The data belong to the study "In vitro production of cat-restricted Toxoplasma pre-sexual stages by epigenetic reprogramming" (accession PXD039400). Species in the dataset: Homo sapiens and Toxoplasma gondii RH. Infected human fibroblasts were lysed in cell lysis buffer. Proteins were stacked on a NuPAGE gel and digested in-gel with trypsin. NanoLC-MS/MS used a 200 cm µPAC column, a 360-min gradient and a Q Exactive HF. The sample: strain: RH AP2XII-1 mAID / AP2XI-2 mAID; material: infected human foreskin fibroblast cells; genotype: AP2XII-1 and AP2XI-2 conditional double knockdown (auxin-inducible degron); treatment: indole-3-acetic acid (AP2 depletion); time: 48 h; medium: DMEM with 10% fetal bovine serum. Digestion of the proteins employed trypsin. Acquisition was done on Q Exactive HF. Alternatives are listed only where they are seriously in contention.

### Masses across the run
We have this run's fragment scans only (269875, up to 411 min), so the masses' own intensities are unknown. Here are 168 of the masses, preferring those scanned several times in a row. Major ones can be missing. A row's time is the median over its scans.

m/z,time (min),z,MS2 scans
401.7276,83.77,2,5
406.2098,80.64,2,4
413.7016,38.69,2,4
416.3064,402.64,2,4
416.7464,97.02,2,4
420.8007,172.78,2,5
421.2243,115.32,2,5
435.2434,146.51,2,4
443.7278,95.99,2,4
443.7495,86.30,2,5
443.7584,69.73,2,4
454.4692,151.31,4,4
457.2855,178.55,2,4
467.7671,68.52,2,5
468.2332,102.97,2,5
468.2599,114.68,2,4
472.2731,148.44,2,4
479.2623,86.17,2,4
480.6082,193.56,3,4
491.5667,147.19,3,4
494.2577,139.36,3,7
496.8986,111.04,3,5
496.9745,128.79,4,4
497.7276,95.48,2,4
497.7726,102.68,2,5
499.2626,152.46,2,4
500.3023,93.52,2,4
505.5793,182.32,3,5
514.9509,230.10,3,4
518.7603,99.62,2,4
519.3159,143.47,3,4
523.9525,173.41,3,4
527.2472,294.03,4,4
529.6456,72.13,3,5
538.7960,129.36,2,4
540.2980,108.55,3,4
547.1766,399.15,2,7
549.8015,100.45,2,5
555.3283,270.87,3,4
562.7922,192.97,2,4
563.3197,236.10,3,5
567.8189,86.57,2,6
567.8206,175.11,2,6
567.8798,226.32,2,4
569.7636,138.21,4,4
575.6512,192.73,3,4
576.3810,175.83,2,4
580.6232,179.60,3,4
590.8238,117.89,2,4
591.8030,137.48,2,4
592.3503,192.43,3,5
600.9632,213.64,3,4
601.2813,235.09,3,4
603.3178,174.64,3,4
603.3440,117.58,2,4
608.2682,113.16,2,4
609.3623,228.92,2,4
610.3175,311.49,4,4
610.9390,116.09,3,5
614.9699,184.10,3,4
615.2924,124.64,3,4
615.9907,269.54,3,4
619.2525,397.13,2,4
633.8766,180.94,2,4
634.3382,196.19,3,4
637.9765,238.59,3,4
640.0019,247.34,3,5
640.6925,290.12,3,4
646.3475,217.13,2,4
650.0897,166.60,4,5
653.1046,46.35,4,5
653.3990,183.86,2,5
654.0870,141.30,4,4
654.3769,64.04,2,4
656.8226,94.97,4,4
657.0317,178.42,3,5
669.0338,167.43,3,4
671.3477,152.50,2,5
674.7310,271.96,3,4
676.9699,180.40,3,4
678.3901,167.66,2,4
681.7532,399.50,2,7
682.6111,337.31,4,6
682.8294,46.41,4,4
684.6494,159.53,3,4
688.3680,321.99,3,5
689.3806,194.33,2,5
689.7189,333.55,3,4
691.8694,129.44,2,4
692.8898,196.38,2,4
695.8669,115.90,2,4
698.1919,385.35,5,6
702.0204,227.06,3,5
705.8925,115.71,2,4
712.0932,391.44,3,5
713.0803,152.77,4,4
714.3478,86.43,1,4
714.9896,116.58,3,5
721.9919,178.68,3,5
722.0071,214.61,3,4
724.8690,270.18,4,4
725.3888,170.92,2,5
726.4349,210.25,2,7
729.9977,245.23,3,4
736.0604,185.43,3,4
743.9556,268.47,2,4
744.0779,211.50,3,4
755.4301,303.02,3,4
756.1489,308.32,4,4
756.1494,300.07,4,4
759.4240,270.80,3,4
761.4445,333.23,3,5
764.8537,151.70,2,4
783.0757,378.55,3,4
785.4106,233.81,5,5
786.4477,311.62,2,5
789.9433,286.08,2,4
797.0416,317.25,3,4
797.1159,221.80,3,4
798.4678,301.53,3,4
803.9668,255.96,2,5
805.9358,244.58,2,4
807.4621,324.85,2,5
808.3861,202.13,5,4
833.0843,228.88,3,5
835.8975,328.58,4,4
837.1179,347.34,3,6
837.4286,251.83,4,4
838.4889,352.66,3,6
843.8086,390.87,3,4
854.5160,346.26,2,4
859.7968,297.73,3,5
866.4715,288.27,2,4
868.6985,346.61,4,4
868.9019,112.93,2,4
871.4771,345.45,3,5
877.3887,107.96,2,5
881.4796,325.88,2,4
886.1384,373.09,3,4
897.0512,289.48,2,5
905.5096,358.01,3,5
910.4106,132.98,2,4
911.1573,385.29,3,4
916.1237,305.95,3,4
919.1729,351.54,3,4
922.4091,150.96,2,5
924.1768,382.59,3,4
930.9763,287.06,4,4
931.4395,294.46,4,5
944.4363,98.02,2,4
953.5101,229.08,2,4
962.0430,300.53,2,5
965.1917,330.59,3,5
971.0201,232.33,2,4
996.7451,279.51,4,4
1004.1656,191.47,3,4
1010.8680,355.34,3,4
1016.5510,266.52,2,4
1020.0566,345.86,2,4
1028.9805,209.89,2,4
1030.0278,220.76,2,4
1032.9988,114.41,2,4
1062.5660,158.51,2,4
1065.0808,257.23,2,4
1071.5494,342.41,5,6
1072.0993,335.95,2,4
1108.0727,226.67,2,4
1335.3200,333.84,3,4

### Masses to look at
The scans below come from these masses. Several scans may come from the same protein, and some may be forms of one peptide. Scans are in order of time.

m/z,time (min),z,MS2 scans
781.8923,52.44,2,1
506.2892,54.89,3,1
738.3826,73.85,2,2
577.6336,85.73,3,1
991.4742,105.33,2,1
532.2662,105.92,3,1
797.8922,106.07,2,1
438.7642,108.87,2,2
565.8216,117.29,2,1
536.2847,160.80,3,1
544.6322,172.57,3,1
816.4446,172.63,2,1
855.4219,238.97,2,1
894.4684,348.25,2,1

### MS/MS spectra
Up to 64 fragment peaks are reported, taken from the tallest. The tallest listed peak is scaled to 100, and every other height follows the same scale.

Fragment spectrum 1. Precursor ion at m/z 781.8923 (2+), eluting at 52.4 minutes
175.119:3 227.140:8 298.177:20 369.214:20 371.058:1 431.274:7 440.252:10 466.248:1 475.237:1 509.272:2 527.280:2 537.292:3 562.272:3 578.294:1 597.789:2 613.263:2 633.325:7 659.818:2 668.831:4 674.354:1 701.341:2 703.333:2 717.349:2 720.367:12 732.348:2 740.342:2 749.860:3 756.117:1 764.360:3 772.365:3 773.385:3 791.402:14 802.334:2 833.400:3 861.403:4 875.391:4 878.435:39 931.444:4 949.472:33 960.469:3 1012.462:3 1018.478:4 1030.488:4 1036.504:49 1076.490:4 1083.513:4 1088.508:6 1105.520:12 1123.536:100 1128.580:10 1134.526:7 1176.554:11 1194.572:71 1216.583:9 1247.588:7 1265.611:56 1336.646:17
Assignment: (ac)-ALAAASSASASSDQKR [confident, 99%]
Peak identities: 175.12 = y1; 227.14 = b2; 298.18 = b3; 369.21 = b4; 431.27 = y3; 440.25 = b5; 475.24 = y9^2; 509.27 = b6-H2O; 527.28 = b6; 562.27 = y11^2; 597.79 = y12^2; 659.82 = y14-H2O^2; 668.83 = y14^2; 703.33 = y6-NH3; 720.37 = y6; 773.39 = p-NH3^2; 791.40 = y7; 861.40 = y8-NH3; 878.44 = y8; 949.47 = y9; 1036.50 = y10; 1105.52 = y11-H2O; 1123.54 = y11; 1176.55 = y12-H2O; 1194.57 = y12; 1265.61 = y13; 1336.65 = y14

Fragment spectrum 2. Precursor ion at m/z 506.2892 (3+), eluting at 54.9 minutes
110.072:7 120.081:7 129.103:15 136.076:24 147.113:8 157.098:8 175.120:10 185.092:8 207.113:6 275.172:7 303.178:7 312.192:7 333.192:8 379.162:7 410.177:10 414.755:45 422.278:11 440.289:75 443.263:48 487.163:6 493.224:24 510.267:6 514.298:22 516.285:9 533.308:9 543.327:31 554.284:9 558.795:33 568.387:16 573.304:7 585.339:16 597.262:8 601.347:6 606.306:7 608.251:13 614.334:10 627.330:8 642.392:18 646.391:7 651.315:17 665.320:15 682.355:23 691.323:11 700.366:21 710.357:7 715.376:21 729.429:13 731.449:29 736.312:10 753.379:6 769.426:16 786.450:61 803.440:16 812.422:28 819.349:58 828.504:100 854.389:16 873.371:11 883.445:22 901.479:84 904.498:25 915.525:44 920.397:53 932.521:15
Assignment: KYLQLTGQAAPAAGK [confident, 99%]
Peak identities: 129.10 = y1-H2O; 136.08 = Imm-Y; 147.11 = y1; 275.17 = y3; 443.26 = y5; 514.30 = y6; 516.29 = b4-NH3; 533.31 = b4; 585.34 = y7; 646.39 = b5; 729.43 = b6-H2O; 786.45 = b7-H2O; 932.52 = b8

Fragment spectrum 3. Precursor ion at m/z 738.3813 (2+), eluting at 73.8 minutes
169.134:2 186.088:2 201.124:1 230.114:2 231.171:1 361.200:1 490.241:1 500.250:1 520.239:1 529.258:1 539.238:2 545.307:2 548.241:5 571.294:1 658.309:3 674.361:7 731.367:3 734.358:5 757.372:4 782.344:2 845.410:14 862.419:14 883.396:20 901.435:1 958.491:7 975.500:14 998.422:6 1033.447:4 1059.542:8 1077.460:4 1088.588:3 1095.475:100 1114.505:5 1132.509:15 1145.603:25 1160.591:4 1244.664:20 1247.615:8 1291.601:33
Assignment: VADDKEVSGSSGILV [probable, 90%]
Peak identities: 231.17 = y2; 529.26 = b5; 658.31 = b6; 757.37 = b7; 901.44 = b9; 1114.51 = b12-H2O; 1132.51 = b12
Looks chimeric with: GQPVPDTYEEWR (2+), giving 186.09 = b2; 361.20 = y2; 490.24 = y3; 782.34 = y5; 883.40 = y6; 998.42 = y7; 1095.48 = y8; 1291.60 = y10

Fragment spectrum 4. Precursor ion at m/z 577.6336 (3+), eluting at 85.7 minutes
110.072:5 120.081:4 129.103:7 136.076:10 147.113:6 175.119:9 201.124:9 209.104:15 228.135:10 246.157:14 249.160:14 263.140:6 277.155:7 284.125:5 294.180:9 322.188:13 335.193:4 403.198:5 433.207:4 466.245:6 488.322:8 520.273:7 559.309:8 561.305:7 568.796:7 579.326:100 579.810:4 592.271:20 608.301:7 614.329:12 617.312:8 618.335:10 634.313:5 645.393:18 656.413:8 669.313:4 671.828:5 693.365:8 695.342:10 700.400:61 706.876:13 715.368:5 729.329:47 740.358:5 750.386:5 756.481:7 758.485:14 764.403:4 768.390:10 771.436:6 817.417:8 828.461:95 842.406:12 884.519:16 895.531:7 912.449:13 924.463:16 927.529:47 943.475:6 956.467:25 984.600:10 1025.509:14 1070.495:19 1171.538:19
Assignment: LYIGITNNLHSSGDAR [confident, 99%]
Peak identities: 110.07 = Imm-H; 136.08 = Imm-Y; 175.12 = y1; 246.16 = y2; 249.16 = a2; 277.16 = b2; 561.31 = b10-H2O^2; 592.27 = y6; 634.31 = y12-NH3^2; 729.33 = y7; 842.41 = y8; 956.47 = y9; 1070.50 = y10; 1171.54 = y11
Looks chimeric with: LNVGAPDVTLR (2+), giving 228.14 = b2; 488.32 = y4; 700.40 = y6; 771.44 = y7; 828.46 = y8; 927.53 = y9

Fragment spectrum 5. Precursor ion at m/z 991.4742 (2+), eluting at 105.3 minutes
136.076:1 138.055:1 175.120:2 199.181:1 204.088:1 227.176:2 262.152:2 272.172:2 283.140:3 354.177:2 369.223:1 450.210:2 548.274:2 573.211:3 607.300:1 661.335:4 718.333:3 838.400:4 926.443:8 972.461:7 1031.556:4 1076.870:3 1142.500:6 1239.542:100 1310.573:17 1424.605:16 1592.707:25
Assignment: LIYPANAPSQYNSWDSR [confident, 99%]
Peak identities: 136.08 = Imm-Y; 175.12 = y1; 199.18 = a2; 227.18 = b2; 262.15 = y2; 283.14 = int(PAN); 354.18 = int(PANA); 1142.50 = y9; 1239.54 = y10; 1310.57 = y11; 1424.61 = y12; 1592.71 = y14

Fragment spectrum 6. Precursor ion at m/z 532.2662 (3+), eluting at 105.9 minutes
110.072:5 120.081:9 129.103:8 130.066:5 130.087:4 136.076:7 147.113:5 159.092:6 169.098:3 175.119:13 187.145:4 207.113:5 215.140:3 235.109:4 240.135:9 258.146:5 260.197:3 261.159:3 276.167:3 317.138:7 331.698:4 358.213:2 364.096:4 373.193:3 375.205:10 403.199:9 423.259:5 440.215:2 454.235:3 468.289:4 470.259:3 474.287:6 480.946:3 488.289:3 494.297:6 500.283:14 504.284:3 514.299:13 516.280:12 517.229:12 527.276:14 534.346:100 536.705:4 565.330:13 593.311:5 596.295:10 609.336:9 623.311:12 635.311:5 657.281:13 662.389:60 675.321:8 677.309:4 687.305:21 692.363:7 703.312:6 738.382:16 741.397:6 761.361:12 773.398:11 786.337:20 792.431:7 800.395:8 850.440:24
Assignment: KDDSAWTEPAAYLK [confident, 99%]
Peak identities: 129.10 = y1-H2O; 130.09 = y1-NH3; 136.08 = Imm-Y; 147.11 = y1; 159.09 = Imm-W; 240.14 = int(PAA); 260.20 = y2; 331.70 = y6^2; 403.20 = int(PAAY); 423.26 = y3; 494.30 = y4; 516.28 = int(PAAYL); 517.23 = b5; 565.33 = y5; 662.39 = y6; 703.31 = b6; 786.34 = b7-H2O

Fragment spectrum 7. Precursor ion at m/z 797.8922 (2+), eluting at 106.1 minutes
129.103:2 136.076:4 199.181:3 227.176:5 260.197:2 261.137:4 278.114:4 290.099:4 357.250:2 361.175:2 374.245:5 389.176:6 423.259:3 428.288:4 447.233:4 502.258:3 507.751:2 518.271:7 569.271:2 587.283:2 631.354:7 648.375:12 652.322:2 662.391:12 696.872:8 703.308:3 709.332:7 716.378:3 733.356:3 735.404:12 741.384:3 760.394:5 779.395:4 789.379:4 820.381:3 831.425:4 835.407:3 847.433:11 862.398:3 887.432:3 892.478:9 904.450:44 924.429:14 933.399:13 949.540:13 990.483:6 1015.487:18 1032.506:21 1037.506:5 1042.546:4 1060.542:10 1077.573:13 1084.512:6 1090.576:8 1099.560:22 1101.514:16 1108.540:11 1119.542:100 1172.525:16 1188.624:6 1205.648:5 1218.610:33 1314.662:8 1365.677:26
The same neutral mass as scan 6, in a different charge state and at about the same time. The peaks in common include scan 6's b6, y2, y3 and y6.
Assignment: KDDSAWTEPAAYLK [probable, 90%]
Peak identities: 129.10 = y1-H2O; 136.08 = Imm-Y; 260.20 = y2; 423.26 = y3; 662.39 = y6; 703.31 = b6; 789.38 = p-NH3^2; 892.48 = y8; 933.40 = b8; 1060.54 = y9-H2O; 1172.53 = b11; 1218.61 = y11-H2O
Looks chimeric with: ILFVSQGSEIASQGR (2+), giving 227.18 = b2; 374.25 = b3; 447.23 = y4; 518.27 = y5; 631.35 = y6; 760.39 = y7; 847.43 = y8; 904.45 = y9; 1032.51 = y10; 1119.54 = y11; 1365.68 = y13

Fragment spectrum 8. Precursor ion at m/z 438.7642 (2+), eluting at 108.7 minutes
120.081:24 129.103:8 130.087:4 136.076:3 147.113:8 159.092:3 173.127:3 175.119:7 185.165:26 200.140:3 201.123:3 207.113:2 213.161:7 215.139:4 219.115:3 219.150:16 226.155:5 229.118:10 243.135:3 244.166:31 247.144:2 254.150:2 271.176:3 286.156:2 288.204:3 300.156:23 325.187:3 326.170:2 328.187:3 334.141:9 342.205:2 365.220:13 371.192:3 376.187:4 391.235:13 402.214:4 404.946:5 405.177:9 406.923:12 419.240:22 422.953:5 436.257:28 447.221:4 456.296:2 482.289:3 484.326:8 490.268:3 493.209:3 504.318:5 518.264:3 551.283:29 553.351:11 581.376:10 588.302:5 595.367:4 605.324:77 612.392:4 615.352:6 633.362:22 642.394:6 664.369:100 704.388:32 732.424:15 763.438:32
Assignment: LVLDAFAK [confident, 99%]
Peak identities: 120.08 = Imm-F; 129.10 = y1-H2O; 130.09 = y1-NH3; 147.11 = y1; 185.17 = a2; 200.14 = y2-H2O; 201.12 = y2-NH3; 213.16 = b2; 300.16 = int(LDA); 328.19 = int(VLD); 334.14 = int(DAF); 365.22 = y3; 405.18 = int(DAFA); 436.26 = y4; 551.28 = y5; 664.37 = y6; 763.44 = y7

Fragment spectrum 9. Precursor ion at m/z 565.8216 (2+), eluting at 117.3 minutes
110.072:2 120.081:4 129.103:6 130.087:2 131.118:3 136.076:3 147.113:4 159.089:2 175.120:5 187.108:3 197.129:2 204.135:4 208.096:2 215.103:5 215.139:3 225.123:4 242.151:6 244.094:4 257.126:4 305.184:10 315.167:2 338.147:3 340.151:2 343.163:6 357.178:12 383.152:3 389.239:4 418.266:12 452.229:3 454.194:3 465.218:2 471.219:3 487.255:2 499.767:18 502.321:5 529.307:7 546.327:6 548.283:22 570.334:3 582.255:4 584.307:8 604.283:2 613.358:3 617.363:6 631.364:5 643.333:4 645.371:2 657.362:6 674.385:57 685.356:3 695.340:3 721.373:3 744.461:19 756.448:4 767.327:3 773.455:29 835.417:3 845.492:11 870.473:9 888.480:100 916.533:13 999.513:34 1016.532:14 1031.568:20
Assignment: VDATLELLEK [confident, 99%]
Peak identities: 129.10 = y1-H2O; 130.09 = y1-NH3; 147.11 = y1; 187.11 = a2; 215.10 = b2; 389.24 = y3; 502.32 = y4; 613.36 = y5-H2O; 631.36 = y5; 744.46 = y6; 845.49 = y7; 916.53 = y8; 1031.57 = y9

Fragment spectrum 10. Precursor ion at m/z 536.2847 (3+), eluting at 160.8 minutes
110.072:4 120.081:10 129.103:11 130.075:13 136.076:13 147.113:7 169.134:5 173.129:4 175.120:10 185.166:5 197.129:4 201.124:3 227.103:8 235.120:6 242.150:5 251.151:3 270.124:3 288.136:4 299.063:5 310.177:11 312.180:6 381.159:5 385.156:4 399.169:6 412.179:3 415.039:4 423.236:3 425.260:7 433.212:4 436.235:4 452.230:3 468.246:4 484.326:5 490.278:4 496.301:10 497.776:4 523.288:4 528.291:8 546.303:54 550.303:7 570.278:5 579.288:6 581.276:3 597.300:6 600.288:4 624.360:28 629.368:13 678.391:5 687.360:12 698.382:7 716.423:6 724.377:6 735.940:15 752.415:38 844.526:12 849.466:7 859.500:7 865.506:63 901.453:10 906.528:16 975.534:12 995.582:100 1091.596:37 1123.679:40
Assignment: EWTVPELQQALHR [confident, 99%]
Peak identities: 110.07 = Imm-H; 175.12 = y1; 288.14 = a2; 312.18 = y2; 399.17 = b3-H2O; 425.26 = y3; 468.25 = int(PELQ); 496.30 = y4; 497.78 = y8^2; 546.30 = y9^2; 624.36 = y5; 752.42 = y6; 865.51 = y7; 1091.60 = y9

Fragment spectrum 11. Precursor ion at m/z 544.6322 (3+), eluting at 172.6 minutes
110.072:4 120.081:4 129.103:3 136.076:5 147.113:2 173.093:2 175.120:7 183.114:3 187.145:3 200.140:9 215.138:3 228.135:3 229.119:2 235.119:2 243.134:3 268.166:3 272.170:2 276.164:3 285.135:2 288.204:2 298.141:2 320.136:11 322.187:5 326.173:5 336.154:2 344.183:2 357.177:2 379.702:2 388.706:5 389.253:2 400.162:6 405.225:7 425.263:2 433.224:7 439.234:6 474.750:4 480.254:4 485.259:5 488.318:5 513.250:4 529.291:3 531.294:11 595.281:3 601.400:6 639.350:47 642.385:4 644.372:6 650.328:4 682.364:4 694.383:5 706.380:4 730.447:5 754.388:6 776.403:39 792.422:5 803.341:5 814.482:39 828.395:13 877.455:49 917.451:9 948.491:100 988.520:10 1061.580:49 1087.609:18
Assignment: NLETLLATHSLYTR [confident, 99%]
Peak identities: 110.07 = Imm-H; 136.08 = Imm-Y; 173.09 = int(AT); 175.12 = y1; 187.15 = int(TL-CO); 200.14 = a2; 215.14 = int(TL); 228.14 = b2; 243.13 = int(LE); 276.16 = y2; 326.17 = int(LET-H2O); 344.18 = int(LET); 357.18 = b3; 379.70 = y6-H2O^2; 388.71 = y6^2; 439.23 = y3; 474.75 = y8^2; 531.29 = y9^2; 639.35 = y5; 776.40 = y6; 877.46 = y7; 948.49 = y8; 1061.58 = y9

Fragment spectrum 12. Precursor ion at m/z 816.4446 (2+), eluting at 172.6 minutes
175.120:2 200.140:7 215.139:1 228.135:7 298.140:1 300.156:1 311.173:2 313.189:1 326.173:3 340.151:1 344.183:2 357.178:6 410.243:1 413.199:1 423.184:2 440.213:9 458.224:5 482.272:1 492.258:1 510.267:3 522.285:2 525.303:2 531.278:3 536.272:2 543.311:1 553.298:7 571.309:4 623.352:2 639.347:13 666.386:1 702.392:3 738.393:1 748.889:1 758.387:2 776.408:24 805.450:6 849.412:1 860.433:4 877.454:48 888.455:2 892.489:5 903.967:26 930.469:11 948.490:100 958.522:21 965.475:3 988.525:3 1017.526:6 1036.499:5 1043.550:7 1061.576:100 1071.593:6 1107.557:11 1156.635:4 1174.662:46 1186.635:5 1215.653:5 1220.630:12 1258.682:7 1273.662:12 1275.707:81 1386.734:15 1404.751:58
The same neutral mass as scan 11, in a different charge state and at about the same time. Shared peaks include that scan's b2, b3, y1, y5, y6, y7, y8 and y9.
Assignment: NLETLLATHSLYTR [confident, 99%]
Peak identities: 175.12 = y1; 200.14 = a2; 215.14 = int(TL); 228.14 = b2; 326.17 = int(LET-H2O); 340.15 = b3-NH3; 344.18 = int(LET); 357.18 = b3; 440.21 = b4-H2O; 458.22 = b4; 522.29 = y9-H2O^2; 543.31 = a5; 553.30 = b5-H2O; 571.31 = b5; 639.35 = y5; 666.39 = b6-H2O; 776.41 = y6; 860.43 = y7-NH3; 877.45 = y7; 948.49 = y8; 1061.58 = y9; 1174.66 = y10; 1258.68 = y11-NH3; 1275.71 = y11; 1386.73 = y12-H2O; 1404.75 = y12

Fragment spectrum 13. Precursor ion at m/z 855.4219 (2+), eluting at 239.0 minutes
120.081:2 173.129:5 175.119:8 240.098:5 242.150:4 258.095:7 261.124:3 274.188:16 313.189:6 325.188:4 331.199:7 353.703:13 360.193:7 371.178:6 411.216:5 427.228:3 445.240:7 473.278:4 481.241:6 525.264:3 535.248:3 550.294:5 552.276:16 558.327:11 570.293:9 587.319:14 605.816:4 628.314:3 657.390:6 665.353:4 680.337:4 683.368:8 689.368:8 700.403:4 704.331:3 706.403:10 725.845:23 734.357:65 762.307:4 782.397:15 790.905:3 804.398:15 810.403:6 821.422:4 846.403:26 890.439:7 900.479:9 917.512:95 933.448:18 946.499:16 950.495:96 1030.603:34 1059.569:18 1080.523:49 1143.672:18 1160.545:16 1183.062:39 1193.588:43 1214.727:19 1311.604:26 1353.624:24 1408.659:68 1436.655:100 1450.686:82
Assignment: (ac)-SIPC(cam)LFEDRFEVR [confident, 99%]
Peak identities: 120.08 = Imm-F; 175.12 = y1; 274.19 = y2; 371.18 = int(IPC(cam)); 411.22 = y6^2; 550.29 = y4; 605.82 = y9^2; 689.37 = y5-NH3; 706.40 = y5; 725.85 = y11-NH3^2; 734.36 = y11^2; 790.91 = y12^2; 804.40 = y6-NH3; 821.42 = y6; 933.45 = y7-NH3; 1080.52 = y8-NH3; 1160.55 = b9; 1193.59 = y9-NH3; 1353.62 = y10-NH3; 1408.66 = a11; 1436.66 = b11; 1450.69 = y11-NH3

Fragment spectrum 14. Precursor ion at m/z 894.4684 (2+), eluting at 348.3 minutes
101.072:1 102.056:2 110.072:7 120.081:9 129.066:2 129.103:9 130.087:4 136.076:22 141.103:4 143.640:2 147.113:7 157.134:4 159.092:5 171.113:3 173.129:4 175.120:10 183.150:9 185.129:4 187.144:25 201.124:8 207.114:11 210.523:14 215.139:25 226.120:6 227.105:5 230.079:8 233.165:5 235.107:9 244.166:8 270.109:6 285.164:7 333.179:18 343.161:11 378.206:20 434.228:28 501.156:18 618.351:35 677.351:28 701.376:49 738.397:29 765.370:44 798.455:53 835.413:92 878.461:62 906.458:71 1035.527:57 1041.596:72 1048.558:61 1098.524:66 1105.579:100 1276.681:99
Assignment: TLYASFGGLLM(ox)ALTADK [confident, 99%]
Peak identities: 120.08 = Imm-F; 129.10 = y1-H2O; 130.09 = y1-NH3; 136.08 = Imm-Y; 147.11 = y1; 157.13 = int(AL-CO); 171.11 = int(GL); 185.13 = int(AL); 187.14 = a2; 207.11 = int(YA-CO); 215.14 = b2; 235.11 = int(YA); 333.18 = y3; 378.21 = b3; 434.23 = y4; 618.35 = y6; 765.37 = y7; 835.41 = y16-NH3^2; 878.46 = y8; 1041.60 = y11-CH4SO; 1048.56 = y10; 1105.58 = y11

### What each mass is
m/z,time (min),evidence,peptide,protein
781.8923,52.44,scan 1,(ac)-ALAAASSASASSDQKR,Prefoldin subunit 2 (A0A0F7UTS9)
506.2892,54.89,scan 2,KYLQLTGQAAPAAGK,Prefoldin subunit 2 (A0A0F7UTS9)
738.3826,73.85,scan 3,VADDKEVSGSSGILV,Prefoldin subunit 2 (A0A0F7UTS9)
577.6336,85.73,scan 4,LYIGITNNLHSSGDAR,"DNA-directed RNA polymerases I, II, and III subunit RPABC3 (B9PG74)"
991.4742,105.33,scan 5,LIYPANAPSQYNSWDSR,Serine/threonine-protein phosphatase (B9QE64)
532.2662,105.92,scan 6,KDDSAWTEPAAYLK,"DNA-directed RNA polymerases I, II, and III subunit RPABC3 (B9PG74)"
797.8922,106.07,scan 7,KDDSAWTEPAAYLK,"DNA-directed RNA polymerases I, II, and III subunit RPABC3 (B9PG74)"
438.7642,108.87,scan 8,LVLDAFAK,Prefoldin subunit 2 (A0A0F7UTS9)
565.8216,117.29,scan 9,VDATLELLEK,Prefoldin subunit 2 (A0A0F7UTS9)
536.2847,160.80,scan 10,EWTVPELQQALHR,Prefoldin subunit 2 (A0A0F7UTS9)
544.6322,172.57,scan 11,NLETLLATHSLYTR,Prefoldin subunit 2 (A0A0F7UTS9)
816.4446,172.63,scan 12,NLETLLATHSLYTR,Prefoldin subunit 2 (A0A0F7UTS9)
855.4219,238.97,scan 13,(ac)-SIPC(cam)LFEDRFEVR,"DNA-directed RNA polymerases I, II, and III subunit RPABC3 (B9PG74)"
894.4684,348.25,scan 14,TLYASFGGLLM(ox)ALTADK,"DNA-directed RNA polymerases I, II, and III subunit RPABC3 (B9PG74)"

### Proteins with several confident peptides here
- Scans 1, 2, 3, 8, 9, 10, 11 and 12: 7 peptides of Prefoldin subunit 2 (BN1205_014200, A0A0F7UTS9, Toxoplasma gondii). These scans cover residues 2-17, 33-45, 69-76, 110-148 and 156-170 of its 170 residues.
- Scans 4, 6, 7, 13 and 14: 4 peptides of DNA-directed RNA polymerases I, II, and III subunit RPABC3 (BN1205_021800, B9PG74, Toxoplasma gondii). These scans cover residues 2-14, 55-84 and 106-122 of its 149 residues.